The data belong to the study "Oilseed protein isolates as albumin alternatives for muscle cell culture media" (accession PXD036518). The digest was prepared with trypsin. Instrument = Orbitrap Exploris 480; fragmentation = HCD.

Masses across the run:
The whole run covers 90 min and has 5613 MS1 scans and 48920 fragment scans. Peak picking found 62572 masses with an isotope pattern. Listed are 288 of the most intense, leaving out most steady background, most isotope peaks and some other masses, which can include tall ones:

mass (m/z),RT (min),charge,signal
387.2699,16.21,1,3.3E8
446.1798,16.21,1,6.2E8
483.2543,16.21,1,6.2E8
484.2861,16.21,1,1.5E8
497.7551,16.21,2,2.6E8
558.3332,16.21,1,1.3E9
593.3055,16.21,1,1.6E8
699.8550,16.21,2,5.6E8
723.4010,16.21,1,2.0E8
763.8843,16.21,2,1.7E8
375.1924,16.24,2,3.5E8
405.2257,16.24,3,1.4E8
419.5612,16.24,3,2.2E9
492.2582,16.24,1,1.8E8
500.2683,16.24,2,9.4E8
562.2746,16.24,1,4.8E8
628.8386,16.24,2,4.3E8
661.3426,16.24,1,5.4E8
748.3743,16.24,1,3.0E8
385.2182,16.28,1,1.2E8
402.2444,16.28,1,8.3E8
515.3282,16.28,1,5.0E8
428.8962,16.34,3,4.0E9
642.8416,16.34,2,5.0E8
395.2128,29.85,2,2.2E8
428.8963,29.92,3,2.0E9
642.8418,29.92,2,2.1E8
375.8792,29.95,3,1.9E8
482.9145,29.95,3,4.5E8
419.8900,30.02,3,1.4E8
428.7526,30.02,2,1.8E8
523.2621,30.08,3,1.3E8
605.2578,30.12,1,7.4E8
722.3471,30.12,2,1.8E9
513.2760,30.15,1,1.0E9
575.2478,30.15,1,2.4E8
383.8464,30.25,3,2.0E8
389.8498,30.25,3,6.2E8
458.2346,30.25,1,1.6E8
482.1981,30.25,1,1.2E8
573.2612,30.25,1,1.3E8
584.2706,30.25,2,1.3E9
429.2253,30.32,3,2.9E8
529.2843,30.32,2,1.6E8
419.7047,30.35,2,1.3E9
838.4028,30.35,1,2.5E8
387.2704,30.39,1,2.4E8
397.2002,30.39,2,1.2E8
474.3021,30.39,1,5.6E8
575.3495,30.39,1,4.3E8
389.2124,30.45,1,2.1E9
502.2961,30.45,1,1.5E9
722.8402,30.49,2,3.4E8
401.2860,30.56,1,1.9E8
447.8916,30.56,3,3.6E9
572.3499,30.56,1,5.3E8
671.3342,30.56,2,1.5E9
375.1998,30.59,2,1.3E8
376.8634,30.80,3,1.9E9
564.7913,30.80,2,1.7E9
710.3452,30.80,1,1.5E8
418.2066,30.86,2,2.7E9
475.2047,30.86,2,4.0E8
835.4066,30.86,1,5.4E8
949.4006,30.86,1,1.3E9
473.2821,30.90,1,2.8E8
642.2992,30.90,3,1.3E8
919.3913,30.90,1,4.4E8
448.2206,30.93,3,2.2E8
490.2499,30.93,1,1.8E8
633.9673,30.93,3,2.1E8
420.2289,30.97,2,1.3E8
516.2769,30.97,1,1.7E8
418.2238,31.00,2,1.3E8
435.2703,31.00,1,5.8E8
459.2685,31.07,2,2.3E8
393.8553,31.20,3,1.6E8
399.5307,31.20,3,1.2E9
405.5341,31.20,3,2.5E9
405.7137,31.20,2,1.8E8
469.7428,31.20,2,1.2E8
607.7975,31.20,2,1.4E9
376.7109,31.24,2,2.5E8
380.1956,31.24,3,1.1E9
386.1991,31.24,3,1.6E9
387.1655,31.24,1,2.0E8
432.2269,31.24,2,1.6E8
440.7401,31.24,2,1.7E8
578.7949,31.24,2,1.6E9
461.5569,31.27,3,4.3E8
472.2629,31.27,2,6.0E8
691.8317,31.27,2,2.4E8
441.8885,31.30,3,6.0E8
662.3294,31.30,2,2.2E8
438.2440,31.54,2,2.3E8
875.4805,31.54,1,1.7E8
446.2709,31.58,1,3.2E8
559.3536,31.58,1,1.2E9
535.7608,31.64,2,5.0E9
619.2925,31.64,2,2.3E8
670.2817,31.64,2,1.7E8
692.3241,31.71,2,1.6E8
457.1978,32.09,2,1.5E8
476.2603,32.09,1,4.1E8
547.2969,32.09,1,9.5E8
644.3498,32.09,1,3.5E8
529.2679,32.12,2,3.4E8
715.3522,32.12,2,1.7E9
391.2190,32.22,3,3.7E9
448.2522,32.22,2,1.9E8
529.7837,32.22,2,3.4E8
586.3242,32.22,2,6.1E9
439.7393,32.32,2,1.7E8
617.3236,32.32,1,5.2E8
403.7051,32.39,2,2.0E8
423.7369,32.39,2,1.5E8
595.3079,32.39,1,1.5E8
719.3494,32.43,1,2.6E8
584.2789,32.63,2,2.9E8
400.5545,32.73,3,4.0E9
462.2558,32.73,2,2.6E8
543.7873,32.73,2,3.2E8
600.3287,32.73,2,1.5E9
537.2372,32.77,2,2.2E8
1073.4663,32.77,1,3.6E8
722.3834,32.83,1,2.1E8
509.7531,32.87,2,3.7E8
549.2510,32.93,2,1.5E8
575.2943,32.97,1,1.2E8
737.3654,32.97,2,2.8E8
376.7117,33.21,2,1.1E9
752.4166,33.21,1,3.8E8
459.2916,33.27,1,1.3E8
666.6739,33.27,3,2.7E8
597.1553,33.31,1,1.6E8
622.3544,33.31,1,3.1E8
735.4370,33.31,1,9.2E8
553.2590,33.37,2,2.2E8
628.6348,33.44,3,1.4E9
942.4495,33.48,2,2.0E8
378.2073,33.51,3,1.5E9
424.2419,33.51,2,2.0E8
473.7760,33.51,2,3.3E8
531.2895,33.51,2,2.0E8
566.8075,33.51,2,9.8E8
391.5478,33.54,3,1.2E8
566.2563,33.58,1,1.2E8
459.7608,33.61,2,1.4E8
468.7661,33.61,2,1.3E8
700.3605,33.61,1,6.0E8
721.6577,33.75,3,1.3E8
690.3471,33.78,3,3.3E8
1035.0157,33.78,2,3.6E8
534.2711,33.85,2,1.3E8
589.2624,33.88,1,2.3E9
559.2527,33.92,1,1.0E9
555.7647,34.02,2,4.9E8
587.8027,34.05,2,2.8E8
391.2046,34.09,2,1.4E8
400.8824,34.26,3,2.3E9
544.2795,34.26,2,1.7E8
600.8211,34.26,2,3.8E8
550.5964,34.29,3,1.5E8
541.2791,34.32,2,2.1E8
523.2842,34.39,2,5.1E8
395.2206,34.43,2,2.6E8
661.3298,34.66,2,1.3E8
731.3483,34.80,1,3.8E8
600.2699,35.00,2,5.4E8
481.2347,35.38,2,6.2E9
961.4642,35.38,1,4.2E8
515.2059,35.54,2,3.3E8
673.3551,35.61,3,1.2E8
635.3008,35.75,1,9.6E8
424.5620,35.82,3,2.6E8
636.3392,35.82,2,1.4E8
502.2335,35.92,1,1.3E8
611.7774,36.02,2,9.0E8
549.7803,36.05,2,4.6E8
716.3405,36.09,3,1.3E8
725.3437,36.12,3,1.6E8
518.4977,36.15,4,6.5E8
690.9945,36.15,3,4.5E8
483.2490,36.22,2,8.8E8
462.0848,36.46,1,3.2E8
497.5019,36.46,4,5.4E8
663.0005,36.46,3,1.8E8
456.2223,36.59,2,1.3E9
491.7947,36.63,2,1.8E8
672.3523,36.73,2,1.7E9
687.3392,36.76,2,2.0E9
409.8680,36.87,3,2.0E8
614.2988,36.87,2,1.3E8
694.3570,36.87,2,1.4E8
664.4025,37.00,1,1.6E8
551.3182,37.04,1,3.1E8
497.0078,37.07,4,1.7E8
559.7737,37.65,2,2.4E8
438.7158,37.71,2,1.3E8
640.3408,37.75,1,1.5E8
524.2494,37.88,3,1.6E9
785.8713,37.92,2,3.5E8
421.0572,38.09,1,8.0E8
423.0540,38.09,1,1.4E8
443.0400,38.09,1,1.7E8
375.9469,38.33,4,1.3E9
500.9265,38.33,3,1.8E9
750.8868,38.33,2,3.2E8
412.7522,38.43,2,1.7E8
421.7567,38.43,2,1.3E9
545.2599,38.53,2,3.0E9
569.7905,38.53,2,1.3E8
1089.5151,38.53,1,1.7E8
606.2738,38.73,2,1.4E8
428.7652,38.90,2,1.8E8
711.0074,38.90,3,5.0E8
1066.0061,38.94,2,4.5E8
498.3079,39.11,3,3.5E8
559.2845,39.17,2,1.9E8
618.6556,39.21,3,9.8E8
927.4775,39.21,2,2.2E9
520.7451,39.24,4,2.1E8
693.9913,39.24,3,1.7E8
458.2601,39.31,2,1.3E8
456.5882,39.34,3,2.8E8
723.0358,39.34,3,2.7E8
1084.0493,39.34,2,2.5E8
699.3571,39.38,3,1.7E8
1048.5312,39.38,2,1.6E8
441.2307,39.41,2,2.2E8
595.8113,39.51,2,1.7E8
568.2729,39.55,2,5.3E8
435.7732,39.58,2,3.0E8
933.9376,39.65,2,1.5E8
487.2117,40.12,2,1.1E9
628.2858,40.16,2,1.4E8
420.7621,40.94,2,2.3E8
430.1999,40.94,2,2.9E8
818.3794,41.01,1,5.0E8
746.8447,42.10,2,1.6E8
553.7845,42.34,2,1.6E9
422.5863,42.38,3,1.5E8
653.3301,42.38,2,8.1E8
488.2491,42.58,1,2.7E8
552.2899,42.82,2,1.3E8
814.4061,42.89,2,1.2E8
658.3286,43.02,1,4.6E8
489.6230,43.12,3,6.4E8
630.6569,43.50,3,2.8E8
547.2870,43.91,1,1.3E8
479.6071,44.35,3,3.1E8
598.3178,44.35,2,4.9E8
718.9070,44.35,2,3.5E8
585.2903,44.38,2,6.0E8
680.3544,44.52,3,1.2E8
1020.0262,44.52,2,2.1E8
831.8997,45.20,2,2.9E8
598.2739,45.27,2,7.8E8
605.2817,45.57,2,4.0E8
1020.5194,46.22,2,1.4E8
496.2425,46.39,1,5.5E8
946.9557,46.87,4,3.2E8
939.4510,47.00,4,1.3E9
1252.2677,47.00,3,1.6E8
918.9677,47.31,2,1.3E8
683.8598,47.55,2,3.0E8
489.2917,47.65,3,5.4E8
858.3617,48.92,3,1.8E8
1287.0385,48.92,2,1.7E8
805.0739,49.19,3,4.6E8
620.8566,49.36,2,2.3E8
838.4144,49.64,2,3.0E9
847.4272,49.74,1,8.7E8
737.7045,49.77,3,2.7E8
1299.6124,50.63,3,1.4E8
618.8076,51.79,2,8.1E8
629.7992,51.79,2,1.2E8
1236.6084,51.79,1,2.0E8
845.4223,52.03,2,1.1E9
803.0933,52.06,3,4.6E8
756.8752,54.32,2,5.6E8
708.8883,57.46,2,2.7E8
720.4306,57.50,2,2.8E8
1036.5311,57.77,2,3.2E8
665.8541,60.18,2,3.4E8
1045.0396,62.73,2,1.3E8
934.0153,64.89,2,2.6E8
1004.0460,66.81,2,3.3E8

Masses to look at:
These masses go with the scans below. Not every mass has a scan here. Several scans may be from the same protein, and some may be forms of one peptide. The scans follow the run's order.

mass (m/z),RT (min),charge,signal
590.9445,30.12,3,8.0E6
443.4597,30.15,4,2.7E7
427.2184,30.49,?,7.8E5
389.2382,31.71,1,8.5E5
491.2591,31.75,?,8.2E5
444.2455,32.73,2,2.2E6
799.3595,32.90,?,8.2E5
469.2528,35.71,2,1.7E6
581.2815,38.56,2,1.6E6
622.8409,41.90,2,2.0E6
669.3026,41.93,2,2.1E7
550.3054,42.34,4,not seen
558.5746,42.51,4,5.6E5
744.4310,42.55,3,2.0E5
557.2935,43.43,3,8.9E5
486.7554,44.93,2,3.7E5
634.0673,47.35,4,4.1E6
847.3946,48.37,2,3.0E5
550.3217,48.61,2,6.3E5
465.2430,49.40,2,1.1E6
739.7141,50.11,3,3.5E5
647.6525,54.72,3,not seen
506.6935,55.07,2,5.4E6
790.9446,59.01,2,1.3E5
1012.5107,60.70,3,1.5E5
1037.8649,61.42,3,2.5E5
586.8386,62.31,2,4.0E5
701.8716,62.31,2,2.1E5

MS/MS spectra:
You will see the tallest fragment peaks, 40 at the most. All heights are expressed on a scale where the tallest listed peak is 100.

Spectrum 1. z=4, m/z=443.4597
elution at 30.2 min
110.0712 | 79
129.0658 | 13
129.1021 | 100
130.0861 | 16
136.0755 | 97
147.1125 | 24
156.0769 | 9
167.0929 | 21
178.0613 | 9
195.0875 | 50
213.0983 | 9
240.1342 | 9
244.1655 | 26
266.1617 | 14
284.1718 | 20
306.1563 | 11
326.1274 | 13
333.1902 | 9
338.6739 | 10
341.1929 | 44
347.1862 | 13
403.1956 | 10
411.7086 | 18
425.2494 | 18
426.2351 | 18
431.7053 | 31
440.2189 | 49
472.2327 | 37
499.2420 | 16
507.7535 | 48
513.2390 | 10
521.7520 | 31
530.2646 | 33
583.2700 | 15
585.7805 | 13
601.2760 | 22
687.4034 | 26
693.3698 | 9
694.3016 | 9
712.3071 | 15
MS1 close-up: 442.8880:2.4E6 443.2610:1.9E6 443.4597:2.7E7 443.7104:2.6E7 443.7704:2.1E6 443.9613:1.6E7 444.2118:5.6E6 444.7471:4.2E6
Explained peaks:
110.0712 → H immonium
129.1021 → y1-18
130.0861 → y1-17
136.0755 → Y immonium
147.1125 → y1
167.0929 → int. GH-28
195.0875 → int. GH
240.1342 → b2-18
266.1617 → y2-18
284.1718 → y2
326.1274 → int. MGH
338.6739 → b6-17(2+)
341.1929 → y3
347.1862 → b6(2+)
403.1956 → b7-17(2+)
411.7086 → b7(2+)
431.7053 → b8-17(2+)
440.2189 → b8(2+)
472.2327 → y4
513.2390 → b9-17(2+)
521.7520 → b9(2+)
583.2700 → y5-18
585.7805 → b10(2+)
601.2760 → y5
693.3698 → b6
712.3071 → y6-17
Suggested sequence: KEQLGHEGYQEMGHK [99%]

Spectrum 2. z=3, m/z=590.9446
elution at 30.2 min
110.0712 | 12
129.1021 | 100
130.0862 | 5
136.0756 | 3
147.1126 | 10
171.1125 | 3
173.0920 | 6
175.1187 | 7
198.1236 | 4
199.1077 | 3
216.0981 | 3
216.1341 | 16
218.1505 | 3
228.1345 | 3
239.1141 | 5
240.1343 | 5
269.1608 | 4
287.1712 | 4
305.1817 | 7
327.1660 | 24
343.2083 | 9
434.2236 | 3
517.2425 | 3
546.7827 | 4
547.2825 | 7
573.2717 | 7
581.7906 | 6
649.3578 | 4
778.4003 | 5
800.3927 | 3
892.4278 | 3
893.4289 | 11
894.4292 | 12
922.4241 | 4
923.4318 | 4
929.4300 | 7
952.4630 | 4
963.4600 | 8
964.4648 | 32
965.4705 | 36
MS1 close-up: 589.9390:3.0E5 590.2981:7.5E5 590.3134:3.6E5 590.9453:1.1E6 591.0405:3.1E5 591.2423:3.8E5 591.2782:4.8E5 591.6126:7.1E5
Explained peaks:
110.0712 → H immonium
129.1021 → y1-18
130.0862 → y1-17
136.0756 → Y immonium
147.1126 → y1
240.1343 → b2-18
Suggested sequence: KEQLGHEGYQEMGHK [60%]

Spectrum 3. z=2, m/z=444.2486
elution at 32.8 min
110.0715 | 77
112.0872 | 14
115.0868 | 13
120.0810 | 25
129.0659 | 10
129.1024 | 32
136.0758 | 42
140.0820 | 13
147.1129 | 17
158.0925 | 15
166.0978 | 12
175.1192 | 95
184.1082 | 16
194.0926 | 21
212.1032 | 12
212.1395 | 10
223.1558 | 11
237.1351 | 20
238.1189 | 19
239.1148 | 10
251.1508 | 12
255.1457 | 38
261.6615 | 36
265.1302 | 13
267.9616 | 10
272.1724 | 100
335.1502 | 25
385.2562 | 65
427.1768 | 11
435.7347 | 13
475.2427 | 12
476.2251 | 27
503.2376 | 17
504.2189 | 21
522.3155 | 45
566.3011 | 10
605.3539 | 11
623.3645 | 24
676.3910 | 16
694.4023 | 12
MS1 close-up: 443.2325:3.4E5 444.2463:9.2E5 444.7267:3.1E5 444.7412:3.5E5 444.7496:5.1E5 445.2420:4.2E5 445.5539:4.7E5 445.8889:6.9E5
Explained peaks:
110.0715 → H immonium
112.0872 → R-17 immonium
158.0925 → y1-17
175.1192 → y1
223.1558 → a2
251.1508 → b2
255.1457 → y2-17
261.6615 → y4(2+)
272.1724 → y2
385.2562 → y3
435.7347 → precursor-17(2+)
475.2427 → a4
503.2376 → b4
522.3155 → y4
Suggested sequence: HLDHLPR [70%]

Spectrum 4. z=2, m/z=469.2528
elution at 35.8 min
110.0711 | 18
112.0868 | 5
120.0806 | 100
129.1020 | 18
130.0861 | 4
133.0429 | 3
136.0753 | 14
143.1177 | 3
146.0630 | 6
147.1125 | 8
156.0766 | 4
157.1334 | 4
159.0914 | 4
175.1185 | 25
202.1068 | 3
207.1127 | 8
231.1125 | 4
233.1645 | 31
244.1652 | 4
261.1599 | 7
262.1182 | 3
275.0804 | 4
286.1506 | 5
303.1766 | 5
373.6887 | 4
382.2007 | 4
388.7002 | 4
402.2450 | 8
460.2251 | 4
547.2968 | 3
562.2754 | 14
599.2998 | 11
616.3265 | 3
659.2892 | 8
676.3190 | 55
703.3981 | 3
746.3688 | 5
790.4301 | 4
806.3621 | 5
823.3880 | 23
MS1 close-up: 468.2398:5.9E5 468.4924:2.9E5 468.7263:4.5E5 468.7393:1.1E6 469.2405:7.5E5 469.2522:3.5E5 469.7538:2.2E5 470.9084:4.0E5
Explained peaks:
120.0806 → F immonium
129.1020 → y1-18
130.0861 → y1-17
147.1125 → y1
207.1127 → a2
703.3981 → y6
790.4301 → y7
Suggested sequence: FSEKLADK [60%]

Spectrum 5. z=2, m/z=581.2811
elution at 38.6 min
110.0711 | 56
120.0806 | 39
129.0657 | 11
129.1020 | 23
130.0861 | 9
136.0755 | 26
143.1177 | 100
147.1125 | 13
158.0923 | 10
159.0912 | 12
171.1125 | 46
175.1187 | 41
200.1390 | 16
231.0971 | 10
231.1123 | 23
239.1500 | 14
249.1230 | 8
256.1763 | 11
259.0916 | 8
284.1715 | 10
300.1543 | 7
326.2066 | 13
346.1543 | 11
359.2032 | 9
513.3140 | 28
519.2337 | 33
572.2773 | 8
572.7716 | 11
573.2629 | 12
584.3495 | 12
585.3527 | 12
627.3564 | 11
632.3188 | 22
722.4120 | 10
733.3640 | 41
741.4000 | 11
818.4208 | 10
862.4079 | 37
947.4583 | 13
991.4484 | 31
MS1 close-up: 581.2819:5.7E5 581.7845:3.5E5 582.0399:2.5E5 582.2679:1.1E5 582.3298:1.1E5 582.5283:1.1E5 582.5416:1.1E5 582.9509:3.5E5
Explained peaks:
129.1020 → y1-18
130.0861 → y1-17
143.1177 → a2
147.1125 → y1
171.1125 → b2
300.1543 → b3
572.2773 → precursor-18(2+)
572.7716 → precursor-17(2+)
733.3640 → y7
862.4079 → y8
991.4484 → y9
Suggested sequence: VAEEINGMNGK [75%]

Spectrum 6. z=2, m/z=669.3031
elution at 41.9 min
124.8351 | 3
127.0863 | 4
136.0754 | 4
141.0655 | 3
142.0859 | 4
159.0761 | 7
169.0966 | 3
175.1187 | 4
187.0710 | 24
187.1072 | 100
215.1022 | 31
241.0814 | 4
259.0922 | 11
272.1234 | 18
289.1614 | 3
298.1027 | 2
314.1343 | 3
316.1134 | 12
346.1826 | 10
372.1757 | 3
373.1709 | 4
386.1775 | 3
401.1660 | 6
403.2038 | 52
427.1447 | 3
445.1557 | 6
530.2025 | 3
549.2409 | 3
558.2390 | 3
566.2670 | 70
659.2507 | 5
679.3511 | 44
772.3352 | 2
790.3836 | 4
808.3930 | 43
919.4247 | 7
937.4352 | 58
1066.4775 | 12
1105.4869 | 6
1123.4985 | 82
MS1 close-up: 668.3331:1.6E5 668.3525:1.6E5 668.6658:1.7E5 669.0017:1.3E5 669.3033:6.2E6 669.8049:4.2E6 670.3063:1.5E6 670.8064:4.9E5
Explained peaks:
136.0754 → Y immonium
159.0761 → int. GE-28
175.1187 → y1
187.0710 → int. GE
187.1072 → a2
215.1022 → b2
241.0814 → int. EE-18
259.0922 → int. EE
272.1234 → b3
289.1614 → y3
298.1027 → int. GEE-18
316.1134 → int. GEE
346.1826 → y4
372.1757 → int. EEL
373.1709 → a4
386.1775 → y5-17
401.1660 → b4
403.2038 → y5
445.1557 → int. GEEE
530.2025 → b5
549.2409 → y6-17
566.2670 → y6
659.2507 → b6
679.3511 → y7
772.3352 → b7
790.3836 → y8-18
808.3930 → y8
919.4247 → y9-18
937.4352 → y9
1066.4775 → y10
1105.4869 → y11-18
1123.4985 → y11
Suggested sequence: DVGEEELYGGGGR [75%]

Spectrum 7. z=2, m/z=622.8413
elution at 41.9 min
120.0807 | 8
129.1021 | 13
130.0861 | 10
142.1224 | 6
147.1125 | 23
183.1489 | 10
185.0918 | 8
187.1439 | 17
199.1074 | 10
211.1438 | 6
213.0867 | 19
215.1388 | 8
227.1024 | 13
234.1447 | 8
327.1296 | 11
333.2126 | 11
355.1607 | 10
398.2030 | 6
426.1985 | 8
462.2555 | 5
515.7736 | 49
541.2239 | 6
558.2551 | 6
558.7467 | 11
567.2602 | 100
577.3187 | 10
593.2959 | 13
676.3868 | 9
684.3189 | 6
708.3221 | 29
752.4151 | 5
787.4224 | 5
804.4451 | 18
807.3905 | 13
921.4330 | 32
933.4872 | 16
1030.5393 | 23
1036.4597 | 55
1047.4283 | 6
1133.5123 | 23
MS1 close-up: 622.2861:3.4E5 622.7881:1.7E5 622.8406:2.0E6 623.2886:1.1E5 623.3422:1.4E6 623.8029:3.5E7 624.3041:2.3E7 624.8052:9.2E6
Explained peaks:
129.1021 → y1-18
130.0861 → y1-17
147.1125 → y1
187.1439 → a2
215.1388 → b2
234.1447 → y2
355.1607 → int. PEQ
515.7736 → y9(2+)
577.3187 → y5
676.3868 → y6
684.3189 → int. PEQVTE
787.4224 → y7-17
804.4451 → y7
933.4872 → y8
1030.5393 → y9
Suggested sequence: LTPEQVTEISK [99%]
Probably mixed in: LPDNVDMESVK (2+, m/z 623.80): b2 211.1438, y3 333.2126, y4 462.2555, y5 593.2959, y6 708.3221, y7 807.3905, y8 921.4330, y9 1036.4597, y10 1133.5123

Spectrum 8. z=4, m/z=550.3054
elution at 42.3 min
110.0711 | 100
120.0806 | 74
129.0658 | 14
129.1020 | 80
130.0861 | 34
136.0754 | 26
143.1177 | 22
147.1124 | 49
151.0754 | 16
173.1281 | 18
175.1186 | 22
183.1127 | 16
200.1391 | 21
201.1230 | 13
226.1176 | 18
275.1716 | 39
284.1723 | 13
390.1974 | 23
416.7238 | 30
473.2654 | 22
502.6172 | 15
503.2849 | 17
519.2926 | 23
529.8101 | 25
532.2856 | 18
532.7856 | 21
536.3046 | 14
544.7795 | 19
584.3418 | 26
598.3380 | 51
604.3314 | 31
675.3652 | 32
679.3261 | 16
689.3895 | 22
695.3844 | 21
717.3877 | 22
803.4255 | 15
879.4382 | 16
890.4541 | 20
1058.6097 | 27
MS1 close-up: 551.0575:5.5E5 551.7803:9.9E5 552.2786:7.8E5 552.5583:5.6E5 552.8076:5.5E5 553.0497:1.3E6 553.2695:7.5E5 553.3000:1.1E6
Explained peaks:
110.0711 → H immonium
120.0806 → b2-17(2+)
129.0658 → int. GA
129.1020 → y1-18
130.0861 → y1-17
147.1124 → y1
200.1391 → y2-18
201.1230 → y2-17
226.1176 → int. PQ
275.1716 → y3
390.1974 → y4
416.7238 → b7(2+)
473.2654 → b8(2+)
503.2849 → y5
529.8101 → b9(2+)
598.3380 → b10(2+)
604.3314 → y6
675.3652 → y7
689.3895 → b12-18(2+)
695.3844 → b6
803.4255 → y8
890.4541 → y9
1058.6097 → b9
Suggested sequence: VRPQVDHLIHLSQATIDGAK [99%]

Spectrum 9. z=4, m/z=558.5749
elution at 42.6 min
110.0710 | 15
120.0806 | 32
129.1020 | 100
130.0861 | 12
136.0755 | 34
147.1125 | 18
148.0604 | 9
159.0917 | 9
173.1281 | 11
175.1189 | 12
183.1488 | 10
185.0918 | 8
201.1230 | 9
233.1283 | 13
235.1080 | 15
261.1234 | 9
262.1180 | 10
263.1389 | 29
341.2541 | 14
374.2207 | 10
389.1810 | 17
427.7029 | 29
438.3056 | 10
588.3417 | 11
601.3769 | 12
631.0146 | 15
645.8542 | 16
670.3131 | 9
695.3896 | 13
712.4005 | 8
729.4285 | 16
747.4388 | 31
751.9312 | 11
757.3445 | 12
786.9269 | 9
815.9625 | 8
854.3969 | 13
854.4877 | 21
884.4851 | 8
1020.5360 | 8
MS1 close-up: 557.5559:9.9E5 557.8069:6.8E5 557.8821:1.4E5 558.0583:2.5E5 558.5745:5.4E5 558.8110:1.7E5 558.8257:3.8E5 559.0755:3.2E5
Explained peaks:
129.1020 → y1-18
130.0861 → y1-17
136.0755 → Y immonium
147.1125 → y1
341.2541 → b3
374.2207 → y6(2+)
389.1810 → int. PYQ
438.3056 → b4
588.3417 → y10(2+)
631.0146 → y16(3+)
645.8542 → y11(2+)
695.3896 → y12(2+)
712.4005 → b6-17
729.4285 → b6
747.4388 → y6
751.9312 → y13(2+)
815.9625 → y14(2+)
Suggested sequence: KLVPYQIVDKDGKPYIQVK [99%]

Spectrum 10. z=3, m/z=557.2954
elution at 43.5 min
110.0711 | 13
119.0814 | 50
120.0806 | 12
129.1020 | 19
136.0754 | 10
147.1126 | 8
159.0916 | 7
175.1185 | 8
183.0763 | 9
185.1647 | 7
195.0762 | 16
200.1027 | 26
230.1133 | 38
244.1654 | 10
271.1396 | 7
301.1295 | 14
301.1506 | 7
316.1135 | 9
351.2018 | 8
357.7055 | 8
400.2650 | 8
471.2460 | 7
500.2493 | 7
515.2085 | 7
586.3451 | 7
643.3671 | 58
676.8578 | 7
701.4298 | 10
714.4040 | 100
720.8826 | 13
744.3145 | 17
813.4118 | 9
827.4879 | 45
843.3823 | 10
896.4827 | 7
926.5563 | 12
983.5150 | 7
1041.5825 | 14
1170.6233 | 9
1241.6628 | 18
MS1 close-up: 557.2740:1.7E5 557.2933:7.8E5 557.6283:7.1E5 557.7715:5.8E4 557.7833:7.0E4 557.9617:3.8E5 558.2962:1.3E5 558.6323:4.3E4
Explained peaks:
129.1020 → y1-18
147.1126 → y1
159.0916 → W immonium
200.1027 → int. QA
230.1133 → b2
244.1654 → y2
271.1396 → int. AQA
301.1506 → b3
316.1135 → int. AED
357.7055 → y6(2+)
400.2650 → y3
471.2460 → int. AGWR
500.2493 → b5
586.3451 → y4
643.3671 → y5
714.4040 → y6
720.8826 → y13(2+)
744.3145 → b7
827.4879 → y7
843.3823 → b8
926.5563 → y8
1041.5825 → y9
1170.6233 → y10
1241.6628 → y11
Suggested sequence: TQAQAEDVIAGWRPK [99%]

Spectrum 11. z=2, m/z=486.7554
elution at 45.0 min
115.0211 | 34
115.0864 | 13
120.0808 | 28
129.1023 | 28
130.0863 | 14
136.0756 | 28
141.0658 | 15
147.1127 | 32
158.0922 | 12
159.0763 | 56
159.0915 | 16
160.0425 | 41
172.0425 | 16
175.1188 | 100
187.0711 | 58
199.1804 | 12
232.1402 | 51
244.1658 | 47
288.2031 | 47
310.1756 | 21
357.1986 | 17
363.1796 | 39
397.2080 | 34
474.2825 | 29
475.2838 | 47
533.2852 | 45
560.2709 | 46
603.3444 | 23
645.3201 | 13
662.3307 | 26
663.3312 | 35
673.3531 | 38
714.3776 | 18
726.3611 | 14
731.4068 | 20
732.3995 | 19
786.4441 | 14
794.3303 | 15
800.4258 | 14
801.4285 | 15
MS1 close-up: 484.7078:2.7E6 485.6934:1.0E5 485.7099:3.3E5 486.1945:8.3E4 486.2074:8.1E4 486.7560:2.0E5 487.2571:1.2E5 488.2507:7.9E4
Explained peaks:
129.1023 → y1-18
130.0863 → y1-17
136.0756 → Y immonium
147.1127 → y1
159.0763 → a2
187.0711 → b2
310.1756 → y2
397.2080 → y3
560.2709 → y4
645.3201 → b6-18
663.3312 → b6
673.3531 → y5
786.4441 → y6
Suggested sequence: DALIYSYK [99%]

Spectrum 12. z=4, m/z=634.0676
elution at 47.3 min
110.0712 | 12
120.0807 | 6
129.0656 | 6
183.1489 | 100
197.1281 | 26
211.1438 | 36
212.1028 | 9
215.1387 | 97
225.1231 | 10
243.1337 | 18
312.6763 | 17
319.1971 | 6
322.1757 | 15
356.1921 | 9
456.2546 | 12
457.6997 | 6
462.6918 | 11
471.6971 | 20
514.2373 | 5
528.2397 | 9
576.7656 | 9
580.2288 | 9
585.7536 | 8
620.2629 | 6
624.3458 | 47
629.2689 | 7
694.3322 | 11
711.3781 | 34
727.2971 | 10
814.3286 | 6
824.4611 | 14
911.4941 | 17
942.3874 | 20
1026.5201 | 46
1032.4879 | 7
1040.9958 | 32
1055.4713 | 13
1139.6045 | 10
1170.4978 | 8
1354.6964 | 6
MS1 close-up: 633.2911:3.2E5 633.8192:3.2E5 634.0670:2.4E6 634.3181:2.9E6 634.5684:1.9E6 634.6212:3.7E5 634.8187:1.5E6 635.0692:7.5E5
Explained peaks: none made
Suggested sequence: no reliable match
Seems to contain ions of: ELPLPNAC[Carbamidomethyl]HFSQINSLSPAHATK (4+, m/z 633.82): b2 243.1337, y3 319.1971, y4 456.2546, y6 624.3458, y7 711.3781, y8 824.4611, y9 911.4941, b9 1032.4879

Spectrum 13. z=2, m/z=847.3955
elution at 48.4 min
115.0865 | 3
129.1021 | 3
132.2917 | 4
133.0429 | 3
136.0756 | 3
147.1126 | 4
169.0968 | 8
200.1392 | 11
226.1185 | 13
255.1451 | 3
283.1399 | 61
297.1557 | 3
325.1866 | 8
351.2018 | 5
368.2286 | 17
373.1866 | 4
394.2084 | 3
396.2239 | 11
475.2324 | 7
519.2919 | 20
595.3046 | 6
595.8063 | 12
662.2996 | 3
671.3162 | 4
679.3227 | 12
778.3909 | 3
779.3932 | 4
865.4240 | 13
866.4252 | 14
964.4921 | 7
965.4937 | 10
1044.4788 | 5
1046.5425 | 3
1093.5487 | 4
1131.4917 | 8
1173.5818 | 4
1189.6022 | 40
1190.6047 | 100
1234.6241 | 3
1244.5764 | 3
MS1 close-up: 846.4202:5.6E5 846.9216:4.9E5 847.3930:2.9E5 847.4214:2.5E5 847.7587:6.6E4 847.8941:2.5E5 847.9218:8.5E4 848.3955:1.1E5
Explained peaks:
129.1021 → y1-18
136.0756 → Y immonium
147.1126 → y1
1044.4788 → y9
1131.4917 → y10
1244.5764 → y11
Suggested sequence: YGTGAISGYFSNDDVK [65%]

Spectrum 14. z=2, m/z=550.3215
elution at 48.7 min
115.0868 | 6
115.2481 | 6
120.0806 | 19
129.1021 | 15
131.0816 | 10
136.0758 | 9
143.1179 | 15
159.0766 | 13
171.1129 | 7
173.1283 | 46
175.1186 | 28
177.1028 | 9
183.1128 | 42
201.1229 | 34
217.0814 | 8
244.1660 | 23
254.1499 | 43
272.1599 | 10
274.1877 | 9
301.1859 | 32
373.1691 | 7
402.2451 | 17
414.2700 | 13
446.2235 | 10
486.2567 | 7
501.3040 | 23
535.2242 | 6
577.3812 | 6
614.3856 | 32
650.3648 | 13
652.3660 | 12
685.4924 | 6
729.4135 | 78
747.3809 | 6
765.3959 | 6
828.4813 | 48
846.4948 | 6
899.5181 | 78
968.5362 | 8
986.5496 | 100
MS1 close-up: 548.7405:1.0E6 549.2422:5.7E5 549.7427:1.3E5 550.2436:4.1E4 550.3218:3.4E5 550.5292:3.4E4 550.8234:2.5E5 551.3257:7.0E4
Explained peaks:
129.1021 → y1-18
131.0816 → int. SA-28
143.1179 → int. AV-28
159.0766 → int. SA
171.1129 → int. AV
173.1283 → a2
183.1128 → b2-18
201.1229 → b2
244.1660 → y2
254.1499 → b3-18
272.1599 → b3
301.1859 → y3
373.1691 → int. SAVD
414.2700 → y4
486.2567 → b5
501.3040 → y5
614.3856 → y6
729.4135 → y7
828.4813 → y8
899.5181 → y9
968.5362 → y10-18
986.5496 → y10
Suggested sequence: ISAVDLSLGPK [99%]

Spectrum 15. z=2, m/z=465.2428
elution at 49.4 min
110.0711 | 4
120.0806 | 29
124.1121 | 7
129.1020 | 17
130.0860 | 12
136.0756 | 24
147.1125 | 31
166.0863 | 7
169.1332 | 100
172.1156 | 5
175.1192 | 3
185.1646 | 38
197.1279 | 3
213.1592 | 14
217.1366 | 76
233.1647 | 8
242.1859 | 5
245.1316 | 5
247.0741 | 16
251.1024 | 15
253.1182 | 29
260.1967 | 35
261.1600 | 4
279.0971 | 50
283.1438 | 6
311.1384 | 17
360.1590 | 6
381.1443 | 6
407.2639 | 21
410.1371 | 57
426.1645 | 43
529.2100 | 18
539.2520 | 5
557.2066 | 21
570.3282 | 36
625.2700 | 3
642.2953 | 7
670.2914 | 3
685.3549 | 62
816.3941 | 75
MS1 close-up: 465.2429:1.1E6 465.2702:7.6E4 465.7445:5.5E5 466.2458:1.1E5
Explained peaks:
120.0806 → F immonium
129.1020 → y1-18
130.0860 → y1-17
136.0756 → Y immonium
147.1125 → y1
217.1366 → a2
233.1647 → int. FI-28
242.1859 → y2-18
245.1316 → b2
247.0741 → int. MD
251.1024 → int. DY-28
260.1967 → y2
261.1600 → int. FI
279.0971 → int. DY
283.1438 → int. YF-28
311.1384 → int. YF
360.1590 → b3
407.2639 → y3
410.1371 → int. MDY
426.1645 → int. DYF
539.2520 → int. DYFI
557.2066 → int. MDYF
570.3282 → y4
642.2953 → a5
670.2914 → b5
685.3549 → y5
816.3941 → y6
Suggested sequence: IMDYFIK [99%]

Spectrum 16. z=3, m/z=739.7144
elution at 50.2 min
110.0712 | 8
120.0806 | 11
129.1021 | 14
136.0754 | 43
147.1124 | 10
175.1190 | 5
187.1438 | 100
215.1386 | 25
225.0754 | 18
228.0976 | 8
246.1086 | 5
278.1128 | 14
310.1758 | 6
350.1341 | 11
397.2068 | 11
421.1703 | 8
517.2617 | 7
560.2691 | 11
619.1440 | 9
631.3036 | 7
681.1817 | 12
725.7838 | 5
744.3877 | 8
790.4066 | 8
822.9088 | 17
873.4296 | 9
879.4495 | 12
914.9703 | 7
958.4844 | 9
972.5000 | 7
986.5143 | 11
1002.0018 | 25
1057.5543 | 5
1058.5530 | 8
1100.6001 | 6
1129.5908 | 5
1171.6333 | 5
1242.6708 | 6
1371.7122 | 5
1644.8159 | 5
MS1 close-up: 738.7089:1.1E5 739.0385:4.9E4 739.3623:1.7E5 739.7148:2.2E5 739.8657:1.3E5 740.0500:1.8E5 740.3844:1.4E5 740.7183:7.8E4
Relative to scan 11, this peptide measures about 1244.63 Da heavier. Recurring here: that scan's y1, y2, y3 and y4.
Explained peaks:
129.1021 → y1-18
136.0754 → Y immonium
147.1124 → y1
187.1438 → a2
215.1386 → b2
228.0976 → int. SSA-18
246.1086 → int. SSA
310.1758 → y2
397.2068 → y3
560.2691 → y4
822.9088 → y15(2+)
879.4495 → y16(2+)
914.9703 → y17(2+)
958.4844 → y18(2+)
972.5000 → y8
1002.0018 → y19(2+)
1100.6001 → y9
1171.6333 → y10
1242.6708 → y11
1371.7122 → y12
1644.8159 → y15
Suggested sequence: TLSSALGSEEAAKDALIYSYK [99%]

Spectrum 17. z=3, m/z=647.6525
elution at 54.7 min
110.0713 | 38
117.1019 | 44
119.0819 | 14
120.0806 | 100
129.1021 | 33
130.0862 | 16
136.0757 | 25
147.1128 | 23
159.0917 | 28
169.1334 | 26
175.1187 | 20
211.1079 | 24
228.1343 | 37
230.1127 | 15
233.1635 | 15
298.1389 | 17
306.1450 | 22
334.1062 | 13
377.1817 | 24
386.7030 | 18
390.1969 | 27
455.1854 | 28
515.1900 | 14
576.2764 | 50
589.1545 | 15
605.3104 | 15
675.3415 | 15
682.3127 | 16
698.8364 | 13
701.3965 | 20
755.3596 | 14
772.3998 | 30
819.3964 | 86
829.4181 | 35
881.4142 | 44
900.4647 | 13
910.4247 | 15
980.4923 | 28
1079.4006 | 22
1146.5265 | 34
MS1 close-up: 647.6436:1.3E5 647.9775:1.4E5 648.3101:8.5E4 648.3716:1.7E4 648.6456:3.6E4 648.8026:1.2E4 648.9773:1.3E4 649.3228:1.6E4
Explained peaks:
110.0713 → H immonium
129.1021 → y1-18
130.0862 → y1-17
147.1128 → y1
159.0917 → W immonium
211.1079 → b2-17
228.1343 → b2
386.7030 → y6(2+)
390.1969 → y3
576.2764 → y4
675.3415 → y5
772.3998 → y6
829.4181 → y7
900.4647 → y8
Suggested sequence: VQWM[Oxidation]HIDLAGPVWNEK selected as M+2 [60%]; or VQW[Oxidation]MHIDLAGPVWNEK selected as M+2 [25%]
These differ only in where the modification sits.

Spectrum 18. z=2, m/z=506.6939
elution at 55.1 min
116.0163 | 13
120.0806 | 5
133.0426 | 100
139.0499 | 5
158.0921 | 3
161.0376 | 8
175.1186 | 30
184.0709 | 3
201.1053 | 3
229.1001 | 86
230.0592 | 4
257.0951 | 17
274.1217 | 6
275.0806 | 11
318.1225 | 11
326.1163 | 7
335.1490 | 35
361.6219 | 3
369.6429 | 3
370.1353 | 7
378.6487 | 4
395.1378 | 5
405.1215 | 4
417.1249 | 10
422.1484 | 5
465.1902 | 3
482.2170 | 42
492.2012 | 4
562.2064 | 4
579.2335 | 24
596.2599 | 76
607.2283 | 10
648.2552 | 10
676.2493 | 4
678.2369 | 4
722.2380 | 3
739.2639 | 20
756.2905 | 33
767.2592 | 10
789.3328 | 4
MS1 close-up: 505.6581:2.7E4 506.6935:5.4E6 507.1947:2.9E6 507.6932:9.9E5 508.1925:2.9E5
Explained peaks: none made
Suggested sequence: unassigned

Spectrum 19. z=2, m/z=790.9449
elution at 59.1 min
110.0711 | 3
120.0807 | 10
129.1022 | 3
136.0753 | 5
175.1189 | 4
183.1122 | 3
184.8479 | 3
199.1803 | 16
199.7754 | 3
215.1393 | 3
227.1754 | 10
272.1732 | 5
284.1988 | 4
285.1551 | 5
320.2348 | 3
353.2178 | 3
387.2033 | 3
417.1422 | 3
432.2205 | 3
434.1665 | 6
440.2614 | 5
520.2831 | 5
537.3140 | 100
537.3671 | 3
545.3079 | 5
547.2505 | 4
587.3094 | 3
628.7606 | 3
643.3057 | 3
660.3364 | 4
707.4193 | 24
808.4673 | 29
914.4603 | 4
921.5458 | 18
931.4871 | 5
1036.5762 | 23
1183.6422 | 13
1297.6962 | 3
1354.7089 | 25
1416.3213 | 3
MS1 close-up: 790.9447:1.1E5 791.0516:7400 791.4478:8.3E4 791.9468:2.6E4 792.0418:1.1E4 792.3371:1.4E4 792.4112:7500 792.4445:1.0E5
Explained peaks:
120.0807 → F immonium
175.1189 → y1
199.1803 → a2
215.1393 → int. LT
227.1754 → b2
272.1732 → y2
284.1988 → b3
285.1551 → int. LGN
432.2205 → int. LGNF
434.1665 → int. GNFD
440.2614 → y4
520.2831 → y5-17
537.3140 → y5
545.3079 → b5
643.3057 → b6-17
660.3364 → b6
707.4193 → y7
808.4673 → y8
914.4603 → b9-17
921.5458 → y9
931.4871 → b9
1036.5762 → y10
1183.6422 → y11
1297.6962 → y12
1354.7089 → y13
Suggested sequence: LLGNFDLTGIPPAPR [99%]

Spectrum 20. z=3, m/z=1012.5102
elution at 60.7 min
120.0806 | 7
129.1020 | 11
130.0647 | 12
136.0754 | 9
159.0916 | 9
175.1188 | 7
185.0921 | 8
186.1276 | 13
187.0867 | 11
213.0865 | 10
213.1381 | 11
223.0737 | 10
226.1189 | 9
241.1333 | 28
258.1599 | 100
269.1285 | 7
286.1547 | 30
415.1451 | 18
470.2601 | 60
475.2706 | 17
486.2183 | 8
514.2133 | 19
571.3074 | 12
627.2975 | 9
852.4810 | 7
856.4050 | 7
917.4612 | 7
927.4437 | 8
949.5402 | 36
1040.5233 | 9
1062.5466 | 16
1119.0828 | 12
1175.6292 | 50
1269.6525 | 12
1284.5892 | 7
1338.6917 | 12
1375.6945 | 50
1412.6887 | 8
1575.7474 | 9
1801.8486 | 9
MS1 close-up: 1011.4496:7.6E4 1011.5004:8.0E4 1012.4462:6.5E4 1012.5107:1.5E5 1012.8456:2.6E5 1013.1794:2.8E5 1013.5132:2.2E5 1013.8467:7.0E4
Explained peaks:
129.1020 → y1-18
136.0754 → Y immonium
159.0916 → W immonium
185.0921 → int. PD-28
213.0865 → int. PD
258.1599 → a2
286.1547 → b2
415.1451 → int. PDSD
470.2601 → y4
475.2706 → y9(2+)
514.2133 → int. PDSDV
571.3074 → y5
627.2975 → int. PDSDVI
852.4810 → y8
917.4612 → y25(3+)
949.5402 → y9
1062.5466 → y19(2+)
1119.0828 → y20(2+)
1175.6292 → y11
1269.6525 → y23(2+)
1338.6917 → y12
1375.6945 → y25(2+)
Suggested sequence: WVPDSDVITQALEDKYPEPPLATPPEK [90%]

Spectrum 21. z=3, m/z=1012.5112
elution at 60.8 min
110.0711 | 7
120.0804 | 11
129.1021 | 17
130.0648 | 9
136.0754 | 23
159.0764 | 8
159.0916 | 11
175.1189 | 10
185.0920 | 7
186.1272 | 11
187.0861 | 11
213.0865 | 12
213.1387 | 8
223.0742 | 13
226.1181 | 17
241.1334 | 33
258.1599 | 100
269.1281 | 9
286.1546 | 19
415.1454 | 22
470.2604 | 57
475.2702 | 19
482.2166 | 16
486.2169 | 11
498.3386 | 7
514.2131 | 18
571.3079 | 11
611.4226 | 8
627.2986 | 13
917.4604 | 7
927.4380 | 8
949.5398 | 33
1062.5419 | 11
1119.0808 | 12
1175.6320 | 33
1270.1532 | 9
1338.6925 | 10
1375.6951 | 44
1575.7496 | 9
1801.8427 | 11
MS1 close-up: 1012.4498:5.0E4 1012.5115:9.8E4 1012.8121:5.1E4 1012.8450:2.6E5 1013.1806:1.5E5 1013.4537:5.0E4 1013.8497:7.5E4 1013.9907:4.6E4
The same precursor as scan 20 and at about the same time. Shared peaks include that scan's y9, y9(2+), y11, y12, y19(2+), y20(2+), y25(2+) and y25(3+).
Explained peaks:
129.1021 → y1-18
136.0754 → Y immonium
159.0916 → W immonium
185.0920 → int. PD-28
213.0865 → int. PD
258.1599 → a2
286.1546 → b2
415.1454 → int. PDSD
470.2604 → y4
475.2702 → y9(2+)
514.2131 → int. PDSDV
571.3079 → y5
627.2986 → int. PDSDVI
917.4604 → y25(3+)
949.5398 → y9
1062.5419 → y19(2+)
1119.0808 → y20(2+)
1175.6320 → y11
1338.6925 → y12
1375.6951 → y25(2+)
Suggested sequence: WVPDSDVITQALEDKYPEPPLATPPEK [90%]

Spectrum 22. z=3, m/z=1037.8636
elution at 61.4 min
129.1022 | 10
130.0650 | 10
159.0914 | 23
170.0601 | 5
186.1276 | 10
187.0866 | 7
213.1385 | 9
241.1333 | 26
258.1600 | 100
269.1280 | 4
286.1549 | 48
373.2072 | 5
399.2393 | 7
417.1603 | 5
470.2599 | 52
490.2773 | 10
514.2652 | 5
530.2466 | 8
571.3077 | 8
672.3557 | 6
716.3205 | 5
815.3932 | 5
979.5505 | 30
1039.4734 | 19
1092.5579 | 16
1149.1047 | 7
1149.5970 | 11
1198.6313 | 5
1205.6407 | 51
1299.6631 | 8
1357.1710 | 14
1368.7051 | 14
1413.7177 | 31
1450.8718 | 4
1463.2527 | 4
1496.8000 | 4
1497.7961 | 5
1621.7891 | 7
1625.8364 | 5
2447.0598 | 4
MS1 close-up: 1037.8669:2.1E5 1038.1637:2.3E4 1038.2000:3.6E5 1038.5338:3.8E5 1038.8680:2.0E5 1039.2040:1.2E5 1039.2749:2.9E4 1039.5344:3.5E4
Explained peaks:
129.1022 → y1-18
159.0914 → W immonium
258.1600 → a2
286.1549 → b2
373.2072 → y3
399.2393 → b3
417.1603 → int. DSDV
470.2599 → y4
490.2773 → y9(2+)
514.2652 → b4
571.3077 → y5
672.3557 → y6
716.3205 → b6
815.3932 → b7
979.5505 → y9
1092.5579 → y19(2+)
1149.1047 → y20(2+)
1149.5970 → y20(2+) 13C
1198.6313 → y21(2+)
1205.6407 → y11
1299.6631 → y23(2+)
1357.1710 → y24(2+)
1368.7051 → y12
1413.7177 → y25(2+)
1463.2527 → y26(2+)
1496.8000 → y13
1497.7961 → y13 13C
1625.8364 → y14
Suggested sequence: WVLDSDVITQSLEEKYPEPPLTTPPEK [99%]

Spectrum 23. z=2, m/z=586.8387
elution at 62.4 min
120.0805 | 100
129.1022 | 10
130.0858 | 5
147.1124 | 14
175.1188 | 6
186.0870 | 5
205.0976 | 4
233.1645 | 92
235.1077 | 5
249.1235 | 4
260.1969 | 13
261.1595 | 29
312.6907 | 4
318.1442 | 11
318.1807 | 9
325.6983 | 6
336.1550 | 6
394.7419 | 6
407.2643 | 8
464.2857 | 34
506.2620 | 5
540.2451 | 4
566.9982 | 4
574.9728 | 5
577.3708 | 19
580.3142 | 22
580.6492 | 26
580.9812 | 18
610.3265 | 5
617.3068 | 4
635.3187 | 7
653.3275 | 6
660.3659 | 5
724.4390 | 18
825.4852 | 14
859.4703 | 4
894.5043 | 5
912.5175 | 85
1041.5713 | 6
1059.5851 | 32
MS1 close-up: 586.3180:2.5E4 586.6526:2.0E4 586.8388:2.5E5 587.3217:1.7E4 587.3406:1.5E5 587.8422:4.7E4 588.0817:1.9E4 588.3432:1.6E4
Explained peaks:
120.0805 → F immonium
129.1022 → y1-18
130.0858 → y1-17
147.1124 → y1
205.0976 → int. GF
233.1645 → a2
235.1077 → int. FS
249.1235 → int. TF
260.1969 → y2
261.1595 → b2
318.1442 → int. FST-18
318.1807 → int. FIG
336.1550 → int. FST
407.2643 → y3
464.2857 → y4
577.3708 → y5
724.4390 → y6
825.4852 → y7
894.5043 → y8-18
912.5175 → y8
1041.5713 → y9-18
1059.5851 → y9
Suggested sequence: IFSTFIGFLK [99%]

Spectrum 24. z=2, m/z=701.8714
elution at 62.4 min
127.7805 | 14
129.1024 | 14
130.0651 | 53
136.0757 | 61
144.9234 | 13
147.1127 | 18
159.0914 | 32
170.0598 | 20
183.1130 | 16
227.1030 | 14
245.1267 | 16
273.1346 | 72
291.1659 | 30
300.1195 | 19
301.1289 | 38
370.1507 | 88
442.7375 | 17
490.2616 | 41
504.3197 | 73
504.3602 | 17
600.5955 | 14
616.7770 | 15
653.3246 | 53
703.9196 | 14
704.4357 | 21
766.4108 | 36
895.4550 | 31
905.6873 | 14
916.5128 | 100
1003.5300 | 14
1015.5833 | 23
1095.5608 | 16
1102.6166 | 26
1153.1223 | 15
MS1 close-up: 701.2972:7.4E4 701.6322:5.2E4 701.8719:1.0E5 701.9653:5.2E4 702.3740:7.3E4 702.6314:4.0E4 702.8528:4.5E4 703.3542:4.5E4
Explained peaks:
129.1024 → y1-18
147.1127 → y1
159.0914 → W immonium
245.1267 → int. PF
273.1346 → a2
300.1195 → int. PDS
301.1289 → b2
370.1507 → b3-18
504.3197 → y4
704.4357 → y6
916.5128 → y8
1015.5833 → y9
1102.6166 → y10
Suggested sequence: NWSVPDSLPFLK [98%]

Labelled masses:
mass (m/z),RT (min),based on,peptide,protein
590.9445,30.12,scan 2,KEQLGHEGYQEMGHK (uncertain),"Uncharacterized protein (A0ABQ8ELH1), if the peptide is right"
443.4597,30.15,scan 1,KEQLGHEGYQEMGHK,Uncharacterized protein (A0ABQ8ELH1)
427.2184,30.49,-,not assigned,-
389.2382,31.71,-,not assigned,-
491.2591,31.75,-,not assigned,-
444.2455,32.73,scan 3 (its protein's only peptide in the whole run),HLDHLPR (uncertain),"GTP diphosphokinase (A0ABQ8AG32), if the peptide is right (rests on one peptide)"
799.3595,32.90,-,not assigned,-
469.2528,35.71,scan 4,FSEKLADK (uncertain),-
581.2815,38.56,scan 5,VAEEINGMNGK (uncertain),-
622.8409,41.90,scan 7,LTPEQVTEISK,hypothetical protein (A0A816K9K0)
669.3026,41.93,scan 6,DVGEEELYGGGGR (uncertain),-
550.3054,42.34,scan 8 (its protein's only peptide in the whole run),VRPQVDHLIHLSQATIDGAK,Nucleoplasmin-like domain-containing protein (A0ABQ8BQC8) (rests on one peptide)
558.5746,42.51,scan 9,KLVPYQIVDKDGKPYIQVK,Uncharacterized protein (A0ABQ8A9S0)
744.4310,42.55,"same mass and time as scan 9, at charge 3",KLVPYQIVDKDGKPYIQVK,Uncharacterized protein (A0ABQ8A9S0)
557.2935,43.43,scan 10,TQAQAEDVIAGWRPK,GST N-terminal domain-containing protein (A0ABQ8E8Q4)
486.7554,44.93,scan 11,DALIYSYK,hypothetical protein (A0A816K9K0)
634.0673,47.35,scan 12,not assigned,-
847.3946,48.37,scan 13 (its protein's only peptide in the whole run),YGTGAISGYFSNDDVK (uncertain),"BnaC03g29860D protein (A0A078G8F4), if the peptide is right (rests on one peptide)"
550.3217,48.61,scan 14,ISAVDLSLGPK,GST N-terminal domain-containing protein (A0ABQ8E8Q4)
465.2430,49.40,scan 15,IMDYFIK,Uncharacterized protein (A0ABQ8A9S0)
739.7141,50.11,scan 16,TLSSALGSEEAAKDALIYSYK,hypothetical protein (A0A816K9K0)
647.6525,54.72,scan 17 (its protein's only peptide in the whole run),VQWM[Oxidation]HIDLAGPVWNEK selected as M+2 (site uncertain),Leucine aminopeptidase 1 (A0A1U8IYI2) (rests on one peptide)
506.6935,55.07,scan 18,not assigned,-
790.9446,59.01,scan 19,LLGNFDLTGIPPAPR,Uncharacterized protein (A0ABQ8A9S0)
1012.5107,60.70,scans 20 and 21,WVPDSDVITQALEDKYPEPPLATPPEK,a variant or close relative of GST N-terminal domain-containing protein (A0ABQ8E8Q4)
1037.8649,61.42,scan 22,WVLDSDVITQSLEEKYPEPPLTTPPEK,GST N-terminal domain-containing protein (A0ABQ8E8Q4)
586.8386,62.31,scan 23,IFSTFIGFLK,GST N-terminal domain-containing protein (A0ABQ8E8Q4)
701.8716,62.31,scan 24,NWSVPDSLPFLK,a variant or close relative of GST N-terminal domain-containing protein (A0ABQ8E8Q4)

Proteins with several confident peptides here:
- Scans 7, 11 and 16: 3 peptides of hypothetical protein (DARMORV10_C02P29240.1, A0A816K9K0). These scans cover residues 62-82 and 92-102 of its 128 residues.
- Scans 9, 15 and 19: 3 peptides of Uncharacterized protein (HID58_051723, A0ABQ8A9S0). These scans cover residues 119-137, 268-274 and 486-500 of its 831 residues.
- Scans 10, 14, 20, 21, 22, 23 and 24: 6 peptides of GST N-terminal domain-containing protein (HID58_004476, A0ABQ8E8Q4) or of its close relatives.